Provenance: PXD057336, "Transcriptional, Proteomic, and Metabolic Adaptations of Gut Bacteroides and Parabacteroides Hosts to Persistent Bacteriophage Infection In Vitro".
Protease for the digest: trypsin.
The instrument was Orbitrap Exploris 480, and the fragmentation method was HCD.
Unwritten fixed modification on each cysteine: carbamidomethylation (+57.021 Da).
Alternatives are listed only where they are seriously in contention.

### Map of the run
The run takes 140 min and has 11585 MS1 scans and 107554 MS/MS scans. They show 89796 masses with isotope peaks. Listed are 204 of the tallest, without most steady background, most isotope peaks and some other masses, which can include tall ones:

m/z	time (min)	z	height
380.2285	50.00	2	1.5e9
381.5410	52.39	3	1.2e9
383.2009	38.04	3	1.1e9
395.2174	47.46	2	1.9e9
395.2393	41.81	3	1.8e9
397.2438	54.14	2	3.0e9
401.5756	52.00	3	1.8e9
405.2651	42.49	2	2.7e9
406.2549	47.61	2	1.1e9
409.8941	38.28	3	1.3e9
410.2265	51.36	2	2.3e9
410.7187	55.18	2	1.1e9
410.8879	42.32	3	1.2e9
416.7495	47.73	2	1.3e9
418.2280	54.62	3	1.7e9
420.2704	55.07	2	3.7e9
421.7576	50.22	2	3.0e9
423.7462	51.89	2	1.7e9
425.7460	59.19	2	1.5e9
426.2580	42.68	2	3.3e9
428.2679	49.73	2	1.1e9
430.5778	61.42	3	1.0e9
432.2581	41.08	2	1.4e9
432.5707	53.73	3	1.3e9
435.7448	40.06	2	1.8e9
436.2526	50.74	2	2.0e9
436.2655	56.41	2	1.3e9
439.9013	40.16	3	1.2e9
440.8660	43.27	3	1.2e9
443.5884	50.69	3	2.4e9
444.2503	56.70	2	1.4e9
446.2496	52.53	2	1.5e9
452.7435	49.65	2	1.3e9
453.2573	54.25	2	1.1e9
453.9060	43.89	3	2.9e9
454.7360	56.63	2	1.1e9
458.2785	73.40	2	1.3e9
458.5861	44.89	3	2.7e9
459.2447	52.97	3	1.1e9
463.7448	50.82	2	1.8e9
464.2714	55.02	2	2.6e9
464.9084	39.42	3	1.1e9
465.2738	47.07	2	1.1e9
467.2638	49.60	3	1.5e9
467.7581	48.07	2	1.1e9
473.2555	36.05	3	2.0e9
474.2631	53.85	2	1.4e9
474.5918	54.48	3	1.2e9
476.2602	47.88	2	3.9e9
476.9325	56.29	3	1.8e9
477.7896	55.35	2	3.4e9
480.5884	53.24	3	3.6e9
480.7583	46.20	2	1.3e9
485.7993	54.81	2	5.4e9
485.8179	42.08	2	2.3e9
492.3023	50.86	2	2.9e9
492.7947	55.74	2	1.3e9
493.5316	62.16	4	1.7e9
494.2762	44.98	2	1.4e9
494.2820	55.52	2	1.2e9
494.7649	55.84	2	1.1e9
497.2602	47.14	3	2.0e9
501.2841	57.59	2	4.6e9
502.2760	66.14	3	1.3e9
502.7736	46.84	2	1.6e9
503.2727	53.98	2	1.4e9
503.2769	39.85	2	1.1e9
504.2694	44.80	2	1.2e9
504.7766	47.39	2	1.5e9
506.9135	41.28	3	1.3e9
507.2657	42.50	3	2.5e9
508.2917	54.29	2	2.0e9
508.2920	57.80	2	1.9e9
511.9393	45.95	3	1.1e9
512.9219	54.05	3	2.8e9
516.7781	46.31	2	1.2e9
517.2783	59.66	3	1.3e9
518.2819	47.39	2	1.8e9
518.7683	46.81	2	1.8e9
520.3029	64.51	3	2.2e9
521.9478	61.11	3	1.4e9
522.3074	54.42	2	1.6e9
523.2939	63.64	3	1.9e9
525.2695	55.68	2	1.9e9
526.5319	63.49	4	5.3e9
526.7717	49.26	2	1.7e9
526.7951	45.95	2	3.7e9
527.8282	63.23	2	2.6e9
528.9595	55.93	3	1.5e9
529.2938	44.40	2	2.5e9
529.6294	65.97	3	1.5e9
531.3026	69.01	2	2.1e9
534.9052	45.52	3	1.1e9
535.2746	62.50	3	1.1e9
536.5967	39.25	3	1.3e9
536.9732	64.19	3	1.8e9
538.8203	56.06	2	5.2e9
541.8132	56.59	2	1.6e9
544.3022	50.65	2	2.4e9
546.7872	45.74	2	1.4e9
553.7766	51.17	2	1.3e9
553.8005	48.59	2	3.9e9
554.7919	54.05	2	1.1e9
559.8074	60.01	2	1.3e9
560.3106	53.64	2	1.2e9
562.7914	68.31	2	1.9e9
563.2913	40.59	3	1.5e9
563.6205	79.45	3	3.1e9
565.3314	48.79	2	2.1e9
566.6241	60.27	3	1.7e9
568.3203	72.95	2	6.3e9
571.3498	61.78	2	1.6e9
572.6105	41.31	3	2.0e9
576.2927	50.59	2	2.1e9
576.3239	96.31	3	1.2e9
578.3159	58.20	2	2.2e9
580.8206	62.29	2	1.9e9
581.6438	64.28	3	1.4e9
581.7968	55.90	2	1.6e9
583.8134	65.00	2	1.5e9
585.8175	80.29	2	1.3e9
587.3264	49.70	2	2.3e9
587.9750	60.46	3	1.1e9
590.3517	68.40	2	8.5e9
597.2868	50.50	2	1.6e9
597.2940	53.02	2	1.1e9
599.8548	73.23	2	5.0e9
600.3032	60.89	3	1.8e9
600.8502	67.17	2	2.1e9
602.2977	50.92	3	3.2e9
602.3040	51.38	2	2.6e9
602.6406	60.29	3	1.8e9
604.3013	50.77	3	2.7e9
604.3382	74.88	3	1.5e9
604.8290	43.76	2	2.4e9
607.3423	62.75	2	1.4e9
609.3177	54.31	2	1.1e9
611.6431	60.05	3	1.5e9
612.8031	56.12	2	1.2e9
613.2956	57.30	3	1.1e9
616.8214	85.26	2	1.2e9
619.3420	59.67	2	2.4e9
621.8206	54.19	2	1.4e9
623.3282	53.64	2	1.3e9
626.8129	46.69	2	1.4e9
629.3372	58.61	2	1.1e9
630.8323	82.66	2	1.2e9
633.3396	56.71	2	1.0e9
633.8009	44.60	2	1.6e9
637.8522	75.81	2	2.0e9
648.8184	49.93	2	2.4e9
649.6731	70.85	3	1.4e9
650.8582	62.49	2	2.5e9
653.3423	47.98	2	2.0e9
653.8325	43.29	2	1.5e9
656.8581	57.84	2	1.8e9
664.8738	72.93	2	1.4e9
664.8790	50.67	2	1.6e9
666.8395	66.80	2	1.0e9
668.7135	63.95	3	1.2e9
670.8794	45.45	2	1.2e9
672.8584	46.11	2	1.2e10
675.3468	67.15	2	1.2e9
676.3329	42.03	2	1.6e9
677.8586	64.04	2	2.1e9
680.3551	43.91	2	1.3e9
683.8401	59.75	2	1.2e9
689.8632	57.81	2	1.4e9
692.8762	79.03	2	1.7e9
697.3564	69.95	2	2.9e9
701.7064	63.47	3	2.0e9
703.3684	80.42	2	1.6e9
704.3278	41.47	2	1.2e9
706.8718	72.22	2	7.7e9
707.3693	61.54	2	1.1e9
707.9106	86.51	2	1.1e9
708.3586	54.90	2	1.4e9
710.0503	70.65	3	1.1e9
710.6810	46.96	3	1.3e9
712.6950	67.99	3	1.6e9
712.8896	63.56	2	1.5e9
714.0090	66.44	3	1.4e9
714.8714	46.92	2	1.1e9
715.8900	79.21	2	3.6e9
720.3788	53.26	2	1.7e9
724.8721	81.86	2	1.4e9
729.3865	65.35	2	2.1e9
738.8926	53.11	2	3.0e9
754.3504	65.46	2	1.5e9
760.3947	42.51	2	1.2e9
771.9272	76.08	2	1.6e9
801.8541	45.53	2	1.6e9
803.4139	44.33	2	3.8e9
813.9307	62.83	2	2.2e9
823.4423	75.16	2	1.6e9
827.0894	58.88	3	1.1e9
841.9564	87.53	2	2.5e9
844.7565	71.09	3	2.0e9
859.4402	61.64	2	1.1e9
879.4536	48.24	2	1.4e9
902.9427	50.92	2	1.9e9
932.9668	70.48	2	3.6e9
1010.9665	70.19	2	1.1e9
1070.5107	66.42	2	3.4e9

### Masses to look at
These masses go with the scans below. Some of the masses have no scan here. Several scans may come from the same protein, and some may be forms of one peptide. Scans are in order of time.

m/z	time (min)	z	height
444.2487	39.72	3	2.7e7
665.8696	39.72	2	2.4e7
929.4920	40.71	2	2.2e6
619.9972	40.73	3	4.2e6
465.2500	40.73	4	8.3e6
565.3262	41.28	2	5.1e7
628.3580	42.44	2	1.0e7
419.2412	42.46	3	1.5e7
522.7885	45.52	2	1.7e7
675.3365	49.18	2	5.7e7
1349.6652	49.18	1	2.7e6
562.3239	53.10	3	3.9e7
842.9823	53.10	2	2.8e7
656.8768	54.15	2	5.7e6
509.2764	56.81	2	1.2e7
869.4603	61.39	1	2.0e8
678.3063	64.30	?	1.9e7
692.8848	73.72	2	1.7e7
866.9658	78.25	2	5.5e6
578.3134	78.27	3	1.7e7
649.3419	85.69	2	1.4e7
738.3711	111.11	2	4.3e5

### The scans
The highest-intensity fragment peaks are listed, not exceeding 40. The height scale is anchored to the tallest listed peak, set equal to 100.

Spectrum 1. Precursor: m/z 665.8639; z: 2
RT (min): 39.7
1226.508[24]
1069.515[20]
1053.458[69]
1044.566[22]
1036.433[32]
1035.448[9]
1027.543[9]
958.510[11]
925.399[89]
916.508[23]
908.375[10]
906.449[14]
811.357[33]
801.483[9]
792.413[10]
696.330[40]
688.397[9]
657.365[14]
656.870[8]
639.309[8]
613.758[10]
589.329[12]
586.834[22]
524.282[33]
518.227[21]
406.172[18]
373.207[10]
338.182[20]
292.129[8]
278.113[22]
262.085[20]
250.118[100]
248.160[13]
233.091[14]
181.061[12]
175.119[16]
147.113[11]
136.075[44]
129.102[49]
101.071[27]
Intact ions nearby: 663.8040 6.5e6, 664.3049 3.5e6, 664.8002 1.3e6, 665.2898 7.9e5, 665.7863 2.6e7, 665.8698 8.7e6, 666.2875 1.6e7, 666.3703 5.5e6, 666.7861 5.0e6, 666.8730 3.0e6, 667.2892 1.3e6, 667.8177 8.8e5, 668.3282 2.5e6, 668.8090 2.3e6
What each peak is: 147.113 -> y1, 248.160 -> y2, 589.329 -> y5, 688.397 -> y6, 801.483 -> y7, 916.508 -> y8, 1044.566 -> y9, 586.834 -> y10²⁺, 129.102 -> y1-H2O, 1027.543 -> y9-NH3, 656.870 -> parent-H2O²⁺, 101.071 -> immonium Q
Hits:
- ASKQDLVNQVTK 90%
Source protein: TolC family protein (DWZ32_01615, A0AB37MHR3, Bacteroides intestinalis)
Probably mixed in: NYQNDGDSVYR (2+, m/z 665.78): 175.119 -> y1, 278.113 -> b2, 338.182 -> y2, 406.172 -> b3, 524.282 -> y4, 639.309 -> y5, 696.330 -> y6, 811.357 -> y7, 925.399 -> y8, 1053.458 -> y9

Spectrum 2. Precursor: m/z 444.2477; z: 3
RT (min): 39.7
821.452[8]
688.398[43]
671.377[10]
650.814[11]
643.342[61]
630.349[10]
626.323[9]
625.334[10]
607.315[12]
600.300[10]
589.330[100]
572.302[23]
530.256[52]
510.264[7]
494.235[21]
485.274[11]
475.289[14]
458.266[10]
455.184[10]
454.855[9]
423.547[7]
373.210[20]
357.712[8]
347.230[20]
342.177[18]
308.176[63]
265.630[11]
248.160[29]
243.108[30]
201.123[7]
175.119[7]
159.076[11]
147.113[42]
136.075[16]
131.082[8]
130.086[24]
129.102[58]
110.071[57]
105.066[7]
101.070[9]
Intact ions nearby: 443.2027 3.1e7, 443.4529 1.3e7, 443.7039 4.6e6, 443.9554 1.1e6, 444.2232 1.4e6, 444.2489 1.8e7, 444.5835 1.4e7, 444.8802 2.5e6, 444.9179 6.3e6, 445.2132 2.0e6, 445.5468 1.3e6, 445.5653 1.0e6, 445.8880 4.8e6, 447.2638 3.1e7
Same neutral mass as scan 1, at another charge and at about the same time. The peaks in common include that scan's y1, y2, y5 and y6.
What each peak is: 147.113 -> y1, 248.160 -> y2, 347.230 -> y3, 475.289 -> y4, 589.330 -> y5, 688.398 -> y6, 630.349 -> y11²⁺, 159.076 -> b2, 530.256 -> b5, 265.630 -> b5²⁺, 643.342 -> b6, 129.102 -> y1-H2O, 130.086 -> y1-NH3, 572.302 -> y5-NH3, 671.377 -> y6-NH3, 625.334 -> b6-H2O, 131.082 -> a2, 201.123 -> VT internal, 243.108 -> NQ internal, 342.177 -> VNQ internal, 485.274 -> KQDL internal, 101.070 -> immonium Q
Hits:
- ASKQDLVNQVTK 99%
Source protein: TolC family protein (DWZ32_01615, A0AB37MHR3, Bacteroides intestinalis)
Probably mixed in: RYSSLTLHPEK (3+, m/z 444.24): 373.210 -> y3, 494.235 -> b4, 510.264 -> y4, 607.315 -> b5, 821.452 -> b7

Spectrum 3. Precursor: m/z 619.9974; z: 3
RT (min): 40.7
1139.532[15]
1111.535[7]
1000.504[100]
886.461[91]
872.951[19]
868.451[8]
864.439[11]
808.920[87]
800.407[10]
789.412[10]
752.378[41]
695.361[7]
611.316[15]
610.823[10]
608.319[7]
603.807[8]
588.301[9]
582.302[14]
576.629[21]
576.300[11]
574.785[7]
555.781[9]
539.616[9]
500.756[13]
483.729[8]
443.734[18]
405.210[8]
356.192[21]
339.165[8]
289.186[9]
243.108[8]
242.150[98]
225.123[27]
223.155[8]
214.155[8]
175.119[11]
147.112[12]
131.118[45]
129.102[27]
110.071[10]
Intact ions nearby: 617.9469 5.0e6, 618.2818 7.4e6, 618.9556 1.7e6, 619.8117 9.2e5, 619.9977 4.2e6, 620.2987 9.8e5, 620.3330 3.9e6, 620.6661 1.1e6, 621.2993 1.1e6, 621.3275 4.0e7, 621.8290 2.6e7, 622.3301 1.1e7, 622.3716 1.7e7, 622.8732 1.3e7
What each peak is: 175.119 -> y1, 405.210 -> y3, 574.785 -> y9²⁺, 695.361 -> y11²⁺, 752.378 -> y12²⁺, 808.920 -> y13²⁺, 539.616 -> y13³⁺, 872.951 -> y14²⁺, 582.302 -> y14³⁺, 242.150 -> b2, 800.407 -> y13-NH3²⁺, 864.439 -> y14-NH3²⁺, 225.123 -> b2-NH3, 214.155 -> a2, 356.192 -> QIN internal
Hits:
- IQINQLKENRTDTER 99%
Source protein: TolC family protein (DWZ32_01615, A0AB37MHR3, Bacteroides intestinalis)

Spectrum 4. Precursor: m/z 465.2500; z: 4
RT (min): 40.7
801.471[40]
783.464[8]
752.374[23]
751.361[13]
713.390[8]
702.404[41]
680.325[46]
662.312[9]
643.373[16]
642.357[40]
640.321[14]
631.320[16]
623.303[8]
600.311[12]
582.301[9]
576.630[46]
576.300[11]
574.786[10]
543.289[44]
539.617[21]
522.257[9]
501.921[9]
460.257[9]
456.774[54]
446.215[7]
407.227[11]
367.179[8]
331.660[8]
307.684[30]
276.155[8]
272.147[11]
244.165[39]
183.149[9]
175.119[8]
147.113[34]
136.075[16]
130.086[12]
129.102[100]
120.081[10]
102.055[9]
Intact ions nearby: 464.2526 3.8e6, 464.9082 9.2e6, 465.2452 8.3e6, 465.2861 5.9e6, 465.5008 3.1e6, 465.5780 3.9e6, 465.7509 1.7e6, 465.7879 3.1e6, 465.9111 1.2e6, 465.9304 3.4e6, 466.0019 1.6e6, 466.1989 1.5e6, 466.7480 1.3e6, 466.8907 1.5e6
The same neutral mass as scan 3, in a different charge state and at about the same time. Recurring here: that scan's y1, y9²⁺, y12²⁺, y13³⁺ and y14³⁺.
What each peak is: 175.119 -> y1, 446.215 -> y7²⁺, 574.786 -> y9²⁺, 631.320 -> y10²⁺, 752.374 -> y12²⁺, 501.921 -> y12³⁺, 539.617 -> y13³⁺, 582.301 -> y14³⁺, 102.055 -> immonium E
Hits:
- IQINQLKENRTDTER 90%
Source protein: TolC family protein (DWZ32_01615, A0AB37MHR3, Bacteroides intestinalis)
Probably mixed in: ITRGDVAGTDYPK (3+, m/z 464.91): 147.113 -> y1, 244.165 -> y2, 407.227 -> y3, 522.257 -> y4, 543.289 -> b5, 623.303 -> y5, 642.357 -> b6, 680.325 -> y6, 713.390 -> b7, 751.361 -> y7

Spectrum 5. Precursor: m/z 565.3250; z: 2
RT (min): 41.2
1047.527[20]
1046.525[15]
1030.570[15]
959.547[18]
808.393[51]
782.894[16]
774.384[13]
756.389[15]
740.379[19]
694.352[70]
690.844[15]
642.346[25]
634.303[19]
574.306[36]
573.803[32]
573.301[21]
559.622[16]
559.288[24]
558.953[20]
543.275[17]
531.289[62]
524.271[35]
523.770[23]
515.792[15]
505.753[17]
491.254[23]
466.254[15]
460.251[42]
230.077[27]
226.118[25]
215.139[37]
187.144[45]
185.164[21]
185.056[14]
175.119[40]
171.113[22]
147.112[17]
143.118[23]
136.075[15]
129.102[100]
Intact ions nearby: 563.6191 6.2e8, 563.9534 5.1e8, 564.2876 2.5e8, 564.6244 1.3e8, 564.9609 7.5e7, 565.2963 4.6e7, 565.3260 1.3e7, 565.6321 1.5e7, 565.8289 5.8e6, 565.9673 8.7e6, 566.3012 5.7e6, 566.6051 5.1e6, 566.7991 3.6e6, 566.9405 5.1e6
What each peak is: 147.112 -> y1, 959.547 -> y8, 1030.570 -> y9, 515.792 -> y9²⁺, 171.113 -> b2, 129.102 -> y1-H2O, 143.118 -> a2
Hits:
- VAEEEIALKK 90%
Source protein: TolC family protein (DWZ32_01615, A0AB37MHR3, Bacteroides intestinalis)
Probably mixed in: KGEDIVNKNYAAVDR (3+, m/z 564.63): 175.119 -> y1, 460.251 -> y4, 531.289 -> y5, 543.275 -> b5, 642.346 -> b6, 694.352 -> y6, 756.389 -> b7, 808.393 -> y7

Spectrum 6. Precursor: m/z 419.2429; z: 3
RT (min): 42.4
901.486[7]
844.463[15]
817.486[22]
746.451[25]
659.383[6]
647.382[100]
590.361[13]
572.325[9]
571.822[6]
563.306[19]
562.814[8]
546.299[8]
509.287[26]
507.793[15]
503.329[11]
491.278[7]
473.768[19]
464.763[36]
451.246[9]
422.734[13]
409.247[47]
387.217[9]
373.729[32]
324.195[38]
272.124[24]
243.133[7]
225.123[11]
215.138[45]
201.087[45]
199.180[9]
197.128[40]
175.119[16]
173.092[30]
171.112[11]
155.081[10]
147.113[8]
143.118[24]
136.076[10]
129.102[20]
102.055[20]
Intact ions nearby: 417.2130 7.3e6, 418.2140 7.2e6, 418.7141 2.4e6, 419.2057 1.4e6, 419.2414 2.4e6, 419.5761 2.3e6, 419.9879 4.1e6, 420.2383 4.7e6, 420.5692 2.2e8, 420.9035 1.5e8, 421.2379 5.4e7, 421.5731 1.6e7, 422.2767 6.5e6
Against scan 3, this peptide measures about 602.26 Da lighter. Recurring here: that scan's y1. Moved by the same mass, divided by the ion's charge: scan 3's y12²⁺ to 451.246 (y7²⁺ here), y13²⁺ to 507.793 (y8²⁺ here), y14²⁺ to 571.822 (y9²⁺ here).
What each peak is: 175.119 -> y1, 546.299 -> y4, 659.383 -> y5, 901.486 -> y7, 451.246 -> y7²⁺, 507.793 -> y8²⁺, 571.822 -> y9²⁺, 562.814 -> y9-H2O²⁺, 563.306 -> y9-NH3²⁺, 225.123 -> b2-NH3, 102.055 -> immonium E, 572.325 -> y9²⁺ isotope
Hits:
- IQINQLKENR 90%
Source protein: TolC family protein (DWZ32_01615, A0AB37MHR3, Bacteroides intestinalis)

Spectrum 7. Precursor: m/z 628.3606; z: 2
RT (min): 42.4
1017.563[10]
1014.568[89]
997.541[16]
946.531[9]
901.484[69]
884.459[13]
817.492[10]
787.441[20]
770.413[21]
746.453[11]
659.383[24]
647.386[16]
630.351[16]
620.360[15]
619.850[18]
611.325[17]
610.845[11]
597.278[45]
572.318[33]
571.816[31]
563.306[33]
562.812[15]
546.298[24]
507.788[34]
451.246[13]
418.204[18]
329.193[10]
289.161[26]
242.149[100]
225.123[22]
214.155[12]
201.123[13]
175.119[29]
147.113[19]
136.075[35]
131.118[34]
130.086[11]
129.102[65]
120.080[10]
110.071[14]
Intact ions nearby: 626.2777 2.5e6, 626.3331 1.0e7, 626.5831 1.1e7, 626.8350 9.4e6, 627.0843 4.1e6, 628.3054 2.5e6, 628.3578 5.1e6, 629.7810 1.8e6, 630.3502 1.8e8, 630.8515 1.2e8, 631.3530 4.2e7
The same neutral mass as scan 6, at another charge and at about the same time. Shared peaks include scan 6's y1, y4, y5, y7, y7²⁺, y8²⁺ and y9²⁺.
What each peak is: 175.119 -> y1, 289.161 -> y2, 418.204 -> y3, 546.298 -> y4, 659.383 -> y5, 787.441 -> y6, 901.484 -> y7, 451.246 -> y7²⁺, 1014.568 -> y8, 507.788 -> y8²⁺, 571.816 -> y9²⁺, 242.149 -> b2, 770.413 -> y6-NH3, 884.459 -> y7-NH3, 997.541 -> y8-NH3, 562.812 -> y9-H2O²⁺, 563.306 -> y9-NH3²⁺, 225.123 -> b2-NH3, 214.155 -> a2, 619.850 -> parent-NH3²⁺, 572.318 -> y9²⁺ isotope
Hits:
- IQINQLKENR 99%
Source protein: TolC family protein (DWZ32_01615, A0AB37MHR3, Bacteroides intestinalis)

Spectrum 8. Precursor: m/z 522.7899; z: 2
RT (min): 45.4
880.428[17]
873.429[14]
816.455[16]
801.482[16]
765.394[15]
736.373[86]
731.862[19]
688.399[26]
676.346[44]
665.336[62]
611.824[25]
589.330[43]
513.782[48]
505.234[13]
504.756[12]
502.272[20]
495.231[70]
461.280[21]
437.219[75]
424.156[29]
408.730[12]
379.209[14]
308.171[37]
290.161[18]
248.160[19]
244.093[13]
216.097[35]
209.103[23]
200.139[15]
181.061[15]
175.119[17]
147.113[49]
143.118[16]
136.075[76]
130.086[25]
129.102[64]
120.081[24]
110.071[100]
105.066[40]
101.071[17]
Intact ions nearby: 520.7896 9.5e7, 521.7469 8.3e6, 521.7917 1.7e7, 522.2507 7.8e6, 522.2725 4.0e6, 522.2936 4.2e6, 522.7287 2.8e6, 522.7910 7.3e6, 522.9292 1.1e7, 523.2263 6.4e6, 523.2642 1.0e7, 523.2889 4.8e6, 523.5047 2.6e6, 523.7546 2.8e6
Against scan 1, the neutral mass is about 286.15 Da lighter. The peaks in common include scan 1's y1, y2, y5, y6 and y7.
What each peak is: 147.113 -> y1, 248.160 -> y2, 589.330 -> y5, 688.399 -> y6, 801.482 -> y7, 244.093 -> b2, 129.102 -> y1-H2O, 130.086 -> y1-NH3, 101.071 -> a1, 216.097 -> a2, 513.782 -> parent-H2O²⁺
Hits:
- QDLVNQVTK 99%
Source protein: TolC family protein (DWZ32_01615, A0AB37MHR3, Bacteroides intestinalis)

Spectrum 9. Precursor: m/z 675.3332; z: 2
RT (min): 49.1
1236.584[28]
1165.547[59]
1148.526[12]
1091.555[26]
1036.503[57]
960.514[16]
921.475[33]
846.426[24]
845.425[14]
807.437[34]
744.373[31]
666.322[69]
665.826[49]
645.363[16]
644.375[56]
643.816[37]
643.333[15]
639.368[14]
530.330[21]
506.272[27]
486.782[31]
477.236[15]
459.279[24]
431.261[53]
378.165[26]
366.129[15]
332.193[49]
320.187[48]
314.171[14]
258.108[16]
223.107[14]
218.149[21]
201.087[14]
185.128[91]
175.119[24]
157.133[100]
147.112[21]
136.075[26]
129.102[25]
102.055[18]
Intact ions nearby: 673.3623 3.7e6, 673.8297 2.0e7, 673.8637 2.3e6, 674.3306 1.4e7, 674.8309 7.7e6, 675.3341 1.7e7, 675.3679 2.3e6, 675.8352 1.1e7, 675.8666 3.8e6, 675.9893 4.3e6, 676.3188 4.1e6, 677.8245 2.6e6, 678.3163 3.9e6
What each peak is: 147.112 -> y1, 218.149 -> y2, 332.193 -> y3, 431.261 -> y4, 530.330 -> y5, 644.375 -> y6, 807.437 -> y7, 921.475 -> y8, 1036.503 -> y9, 1165.547 -> y10, 1236.584 -> y11, 185.128 -> b2, 314.171 -> b3, 129.102 -> y1-H2O, 1148.526 -> y10-NH3, 157.133 -> a2, 201.087 -> AE internal, 102.055 -> immonium E, 136.075 -> immonium Y
Hits:
- LAEDNYNVVNAK 90%
Source protein: TolC family protein (DWZ32_01615, A0AB37MHR3, Bacteroides intestinalis)
Probably mixed in: QEMLTTHPSFR (2+, m/z 673.83): 175.119 -> y1, 258.108 -> b2, 506.272 -> y4, 643.333 -> y5, 744.373 -> y6, 845.425 -> y7

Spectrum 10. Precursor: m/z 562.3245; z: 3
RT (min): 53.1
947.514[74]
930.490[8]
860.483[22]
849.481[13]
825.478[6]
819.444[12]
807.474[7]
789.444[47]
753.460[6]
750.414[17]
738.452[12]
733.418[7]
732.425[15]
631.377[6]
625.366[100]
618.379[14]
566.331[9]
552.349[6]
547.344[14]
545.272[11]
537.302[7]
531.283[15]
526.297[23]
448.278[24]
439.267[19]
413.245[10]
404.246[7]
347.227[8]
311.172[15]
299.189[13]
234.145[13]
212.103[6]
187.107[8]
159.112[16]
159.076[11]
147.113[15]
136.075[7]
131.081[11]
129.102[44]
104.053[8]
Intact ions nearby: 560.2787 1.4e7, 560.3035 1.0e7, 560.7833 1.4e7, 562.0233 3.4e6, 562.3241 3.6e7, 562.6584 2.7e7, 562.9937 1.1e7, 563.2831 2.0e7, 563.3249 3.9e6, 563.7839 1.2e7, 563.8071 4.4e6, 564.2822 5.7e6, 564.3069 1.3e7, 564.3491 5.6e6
What each peak is: 147.113 -> y1, 234.145 -> y2, 347.227 -> y3, 448.278 -> y4, 547.344 -> y5, 618.379 -> y6, 732.425 -> y7, 789.444 -> y8, 860.483 -> y9, 947.514 -> y10, 187.107 -> b2, 526.297 -> b5, 625.366 -> b6, 738.452 -> b7, 825.478 -> b8, 413.245 -> b8²⁺, 129.102 -> y1-H2O, 930.490 -> y10-NH3, 807.474 -> b8-H2O, 159.112 -> a2, 131.081 -> SA-CO internal, 159.076 -> SA internal, 212.103 -> PN internal, 311.172 -> PNV internal, 439.267 -> VKPN internal
Hits:
- SVKPNVISAGNAVTLSK 99%
Source protein: TolC family protein (DWZ32_01615, A0AB37MHR3, Bacteroides intestinalis)

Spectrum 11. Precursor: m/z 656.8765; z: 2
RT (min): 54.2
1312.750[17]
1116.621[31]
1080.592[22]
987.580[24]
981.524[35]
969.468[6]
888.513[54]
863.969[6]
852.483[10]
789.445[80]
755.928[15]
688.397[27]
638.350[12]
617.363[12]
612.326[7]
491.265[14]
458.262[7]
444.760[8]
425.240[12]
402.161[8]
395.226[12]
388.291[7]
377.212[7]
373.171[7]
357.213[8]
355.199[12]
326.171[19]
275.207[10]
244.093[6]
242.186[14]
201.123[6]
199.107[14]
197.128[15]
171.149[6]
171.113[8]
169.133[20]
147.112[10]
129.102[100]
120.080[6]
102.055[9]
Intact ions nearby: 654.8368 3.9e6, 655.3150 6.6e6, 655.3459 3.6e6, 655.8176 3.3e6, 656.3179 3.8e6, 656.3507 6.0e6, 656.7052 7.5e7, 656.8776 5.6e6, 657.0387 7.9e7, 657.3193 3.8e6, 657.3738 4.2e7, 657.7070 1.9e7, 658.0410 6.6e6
What each peak is: none made
Hits: not identified
Several fragments fit a peptide of similar m/z: LKDTPTPVEVVTANDIKK (3+, m/z 656.70): 147.112 -> y1, 242.186 -> b2, 275.207 -> y2, 357.213 -> b3, 388.291 -> y3, 458.262 -> b4, 617.363 -> y5, 688.397 -> y6, 789.445 -> y7, 852.483 -> b8, 888.513 -> y8, 981.524 -> b9, 987.580 -> y9, 1080.592 -> b10, 1116.621 -> y10, 1312.750 -> y12

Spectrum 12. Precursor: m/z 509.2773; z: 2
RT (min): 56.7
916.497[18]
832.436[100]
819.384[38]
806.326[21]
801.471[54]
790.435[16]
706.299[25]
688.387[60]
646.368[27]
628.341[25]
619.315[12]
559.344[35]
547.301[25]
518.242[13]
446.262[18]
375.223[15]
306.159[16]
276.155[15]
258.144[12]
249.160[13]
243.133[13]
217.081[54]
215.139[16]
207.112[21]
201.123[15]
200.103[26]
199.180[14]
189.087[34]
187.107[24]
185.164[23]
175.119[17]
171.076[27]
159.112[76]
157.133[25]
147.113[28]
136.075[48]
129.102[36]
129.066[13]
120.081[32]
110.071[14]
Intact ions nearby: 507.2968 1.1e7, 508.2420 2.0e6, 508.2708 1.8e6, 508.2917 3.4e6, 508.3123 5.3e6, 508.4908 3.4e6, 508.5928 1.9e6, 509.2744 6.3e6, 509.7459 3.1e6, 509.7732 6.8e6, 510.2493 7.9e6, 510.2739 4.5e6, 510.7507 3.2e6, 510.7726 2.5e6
What each peak is: 147.113 -> y1, 276.155 -> y2, 375.223 -> y3, 446.262 -> y4, 559.344 -> y5, 688.387 -> y6, 801.471 -> y7, 916.497 -> y8, 217.081 -> b2, 129.102 -> y1-H2O, 258.144 -> y2-H2O, 189.087 -> a2
Hits:
- TDIELAVEK 99%
Source protein: TolC family protein (DWZ32_01615, A0AB37MHR3, Bacteroides intestinalis)

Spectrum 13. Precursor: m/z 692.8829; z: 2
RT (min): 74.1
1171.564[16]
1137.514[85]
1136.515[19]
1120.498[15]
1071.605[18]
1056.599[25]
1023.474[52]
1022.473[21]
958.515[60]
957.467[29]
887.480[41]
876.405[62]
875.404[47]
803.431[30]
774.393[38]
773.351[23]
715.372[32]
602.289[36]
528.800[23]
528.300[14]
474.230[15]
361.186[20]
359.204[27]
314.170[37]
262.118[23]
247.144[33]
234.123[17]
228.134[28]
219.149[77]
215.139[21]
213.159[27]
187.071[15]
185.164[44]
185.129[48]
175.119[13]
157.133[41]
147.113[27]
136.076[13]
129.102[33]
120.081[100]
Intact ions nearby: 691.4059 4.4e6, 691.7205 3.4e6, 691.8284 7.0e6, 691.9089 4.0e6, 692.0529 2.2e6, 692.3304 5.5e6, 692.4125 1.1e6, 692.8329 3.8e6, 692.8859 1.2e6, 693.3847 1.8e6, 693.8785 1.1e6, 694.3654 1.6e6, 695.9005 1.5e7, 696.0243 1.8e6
What each peak is: 147.113 -> y1, 774.393 -> y7, 887.480 -> y8, 958.515 -> y9, 1071.605 -> y10, 185.129 -> b2, 314.170 -> b3, 129.102 -> y1-H2O, 157.133 -> a2
Hits:
- ALEIALSDNPTIK 90%
Source protein: TolC family protein (DWZ32_01615, A0AB37MHR3, Bacteroides intestinalis)
Probably mixed in: VFNFCIQDSPR (2+, m/z 691.83): 175.119 -> y1, 247.144 -> b2, 359.204 -> y3, 361.186 -> b3, 474.230 -> y4, 602.289 -> y5, 715.372 -> y6, 875.404 -> y7, 1022.473 -> y8, 1136.515 -> y9

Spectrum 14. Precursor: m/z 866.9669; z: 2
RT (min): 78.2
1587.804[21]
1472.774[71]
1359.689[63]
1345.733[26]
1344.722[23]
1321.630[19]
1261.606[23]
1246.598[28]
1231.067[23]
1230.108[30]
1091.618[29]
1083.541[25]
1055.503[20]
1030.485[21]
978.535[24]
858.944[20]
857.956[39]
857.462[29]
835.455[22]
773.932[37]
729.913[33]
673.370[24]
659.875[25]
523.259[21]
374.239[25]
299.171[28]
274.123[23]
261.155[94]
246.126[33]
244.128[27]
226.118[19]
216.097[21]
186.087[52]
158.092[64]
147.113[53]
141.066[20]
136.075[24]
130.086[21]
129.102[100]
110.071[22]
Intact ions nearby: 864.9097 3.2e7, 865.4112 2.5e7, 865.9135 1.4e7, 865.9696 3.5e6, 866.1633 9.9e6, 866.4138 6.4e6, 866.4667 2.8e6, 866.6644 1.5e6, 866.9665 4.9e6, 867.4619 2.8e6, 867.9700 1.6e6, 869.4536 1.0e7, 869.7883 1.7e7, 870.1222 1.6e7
What each peak is: 147.113 -> y1, 261.155 -> y2, 374.239 -> y3, 978.535 -> y8, 1091.618 -> y9, 659.875 -> y11²⁺, 773.932 -> y13²⁺, 1083.541 -> b10, 1246.598 -> b11, 1359.689 -> b12, 1472.774 -> b13, 129.102 -> y1-H2O, 130.086 -> y1-NH3, 244.128 -> y2-NH3, 857.956 -> parent-H2O²⁺, 136.075 -> immonium Y
Hits:
- ADLDQVLGRDYLINK 99%
Source protein: TolC family protein (DWZ32_01615, A0AB37MHR3, Bacteroides intestinalis)

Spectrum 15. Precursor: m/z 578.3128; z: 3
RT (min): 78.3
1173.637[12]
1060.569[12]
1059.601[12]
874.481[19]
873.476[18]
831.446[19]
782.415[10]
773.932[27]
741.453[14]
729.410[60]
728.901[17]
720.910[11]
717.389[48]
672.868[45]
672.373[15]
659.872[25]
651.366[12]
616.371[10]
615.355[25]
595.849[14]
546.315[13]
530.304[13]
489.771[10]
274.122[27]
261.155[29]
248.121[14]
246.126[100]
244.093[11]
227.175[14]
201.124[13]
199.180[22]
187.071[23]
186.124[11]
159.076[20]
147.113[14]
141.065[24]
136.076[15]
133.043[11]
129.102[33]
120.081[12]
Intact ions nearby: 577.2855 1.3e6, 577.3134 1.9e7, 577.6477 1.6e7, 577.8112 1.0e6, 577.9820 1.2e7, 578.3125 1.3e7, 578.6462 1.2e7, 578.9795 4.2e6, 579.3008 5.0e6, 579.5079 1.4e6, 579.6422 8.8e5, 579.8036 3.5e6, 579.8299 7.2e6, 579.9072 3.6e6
Same neutral mass as scan 14, in a different charge state and at about the same time. The peaks in common include scan 14's y1, y2, y11²⁺ and y13²⁺.
What each peak is: 147.113 -> y1, 261.155 -> y2, 489.771 -> y8²⁺, 546.315 -> y9²⁺, 595.849 -> y10²⁺, 659.872 -> y11²⁺, 717.389 -> y12²⁺, 773.932 -> y13²⁺, 831.446 -> y14²⁺, 187.071 -> b2, 129.102 -> y1-H2O, 651.366 -> y11-NH3²⁺, 159.076 -> a2, 136.076 -> immonium Y
Hits:
- ADLDQVLGRDYLINK 99%
Source protein: TolC family protein (DWZ32_01615, A0AB37MHR3, Bacteroides intestinalis)

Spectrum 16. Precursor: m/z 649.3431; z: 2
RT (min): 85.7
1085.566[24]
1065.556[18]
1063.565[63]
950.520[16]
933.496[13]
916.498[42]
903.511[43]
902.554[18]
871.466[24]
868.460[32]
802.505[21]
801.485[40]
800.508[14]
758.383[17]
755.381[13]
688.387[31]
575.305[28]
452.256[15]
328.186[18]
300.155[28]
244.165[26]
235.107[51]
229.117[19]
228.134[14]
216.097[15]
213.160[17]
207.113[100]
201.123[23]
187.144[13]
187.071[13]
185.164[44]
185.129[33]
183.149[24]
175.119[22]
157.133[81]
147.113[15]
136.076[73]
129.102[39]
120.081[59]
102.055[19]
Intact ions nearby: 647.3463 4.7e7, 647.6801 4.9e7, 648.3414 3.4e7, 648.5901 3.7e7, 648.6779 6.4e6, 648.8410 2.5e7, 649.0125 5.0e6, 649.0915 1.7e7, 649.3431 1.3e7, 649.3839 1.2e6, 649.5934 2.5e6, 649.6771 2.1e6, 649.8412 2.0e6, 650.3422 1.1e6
What each peak is: 147.113 -> y1, 244.165 -> y2, 575.305 -> y5, 688.387 -> y6, 916.498 -> y8, 1063.565 -> y9, 235.107 -> b2, 129.102 -> y1-H2O, 328.186 -> y3-NH3, 207.113 -> a2, 201.123 -> DL-CO internal, 229.117 -> DL internal, 102.055 -> immonium E, 120.081 -> immonium F, 136.076 -> immonium Y
Hits:
- AYFDLLTETPK 90%
Source protein: Lipid A biosynthesis (KDO)2-(Lauroyl)-lipid IVA acyltransferase (HMPREF2531_05110, A0A139KNQ0, Bacteroides intestinalis)

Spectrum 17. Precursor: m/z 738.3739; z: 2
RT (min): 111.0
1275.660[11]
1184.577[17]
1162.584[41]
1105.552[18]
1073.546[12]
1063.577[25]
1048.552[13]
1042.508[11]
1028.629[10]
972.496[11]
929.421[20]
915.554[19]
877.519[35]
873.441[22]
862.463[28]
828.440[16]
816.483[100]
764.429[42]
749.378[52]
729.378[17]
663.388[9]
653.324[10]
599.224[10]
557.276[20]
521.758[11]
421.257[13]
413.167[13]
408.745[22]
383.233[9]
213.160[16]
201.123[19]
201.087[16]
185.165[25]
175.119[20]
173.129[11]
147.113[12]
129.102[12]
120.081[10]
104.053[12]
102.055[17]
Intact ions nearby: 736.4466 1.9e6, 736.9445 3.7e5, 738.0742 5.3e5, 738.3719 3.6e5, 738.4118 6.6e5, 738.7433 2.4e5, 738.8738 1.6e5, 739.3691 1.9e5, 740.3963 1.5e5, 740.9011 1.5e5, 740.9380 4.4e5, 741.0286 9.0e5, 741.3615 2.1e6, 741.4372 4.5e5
What each peak is: 175.119 -> y1, 421.257 -> y3, 663.388 -> y5, 764.429 -> y6, 877.519 -> y7, 1063.577 -> y9, 413.167 -> b4, 599.224 -> b6, 729.378 -> parent-H2O²⁺, 102.055 -> immonium E, 120.081 -> immonium F
Hits:
- [Gln->pyro-Glu]-QTAEGEITELFVR 99%
Source protein: Lipid A biosynthesis (KDO)2-(Lauroyl)-lipid IVA acyltransferase (HMPREF2531_05110, A0A139KNQ0, Bacteroides intestinalis)
Probably mixed in: VIDGATNEELAALVPTIAISSK (3+, m/z 738.07): 147.113 -> y1, 213.160 -> b2, 816.483 -> y8, 915.554 -> y9, 929.421 -> b9, 1042.508 -> b10, 1184.577 -> b12

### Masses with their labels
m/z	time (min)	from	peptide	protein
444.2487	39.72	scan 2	ASKQDLVNQVTK	TolC family protein (A0AB37MHR3)
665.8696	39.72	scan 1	ASKQDLVNQVTK	TolC family protein (A0AB37MHR3)
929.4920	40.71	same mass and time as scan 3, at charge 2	IQINQLKENRTDTER	TolC family protein (A0AB37MHR3)
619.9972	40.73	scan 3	IQINQLKENRTDTER	TolC family protein (A0AB37MHR3)
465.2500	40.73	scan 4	IQINQLKENRTDTER	TolC family protein (A0AB37MHR3)
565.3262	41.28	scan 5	VAEEEIALKK	TolC family protein (A0AB37MHR3)
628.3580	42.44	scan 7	IQINQLKENR	TolC family protein (A0AB37MHR3)
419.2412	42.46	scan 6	IQINQLKENR	TolC family protein (A0AB37MHR3)
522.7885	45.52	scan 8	QDLVNQVTK	TolC family protein (A0AB37MHR3)
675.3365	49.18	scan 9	LAEDNYNVVNAK	TolC family protein (A0AB37MHR3)
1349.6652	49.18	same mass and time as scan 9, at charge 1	LAEDNYNVVNAK	TolC family protein (A0AB37MHR3)
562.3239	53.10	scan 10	SVKPNVISAGNAVTLSK	TolC family protein (A0AB37MHR3)
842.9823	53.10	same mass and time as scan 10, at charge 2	SVKPNVISAGNAVTLSK	TolC family protein (A0AB37MHR3)
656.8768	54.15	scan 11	unassigned	-
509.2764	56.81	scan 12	TDIELAVEK	TolC family protein (A0AB37MHR3)
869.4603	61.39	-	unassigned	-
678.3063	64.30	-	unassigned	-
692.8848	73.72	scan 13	ALEIALSDNPTIK	TolC family protein (A0AB37MHR3)
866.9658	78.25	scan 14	ADLDQVLGRDYLINK	TolC family protein (A0AB37MHR3)
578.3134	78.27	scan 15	ADLDQVLGRDYLINK	TolC family protein (A0AB37MHR3)
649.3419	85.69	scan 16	AYFDLLTETPK	Lipid A biosynthesis (KDO)2-(Lauroyl)-lipid IVA acyltransferase (A0A139KNQ0)
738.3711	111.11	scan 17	[Gln->pyro-Glu]-QTAEGEITELFVR	Lipid A biosynthesis (KDO)2-(Lauroyl)-lipid IVA acyltransferase (A0A139KNQ0)

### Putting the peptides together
- Scans 1, 2, 3, 4, 5, 6, 7, 8, 9, 10, 12, 13, 14 and 15: 10 peptides of TolC family protein (DWZ32_01615, A0AB37MHR3, Bacteroides intestinalis). These scans cover residues 41-63, 133-141, 144-155, 176-187, 207-223, 345-359 and 436-450 of its 450 residues.
- Scans 16 and 17: 2 peptides of Lipid A biosynthesis (KDO)2-(Lauroyl)-lipid IVA acyltransferase (HMPREF2531_05110, A0A139KNQ0, Bacteroides intestinalis). These scans cover residues 245-268 of its 300 residues.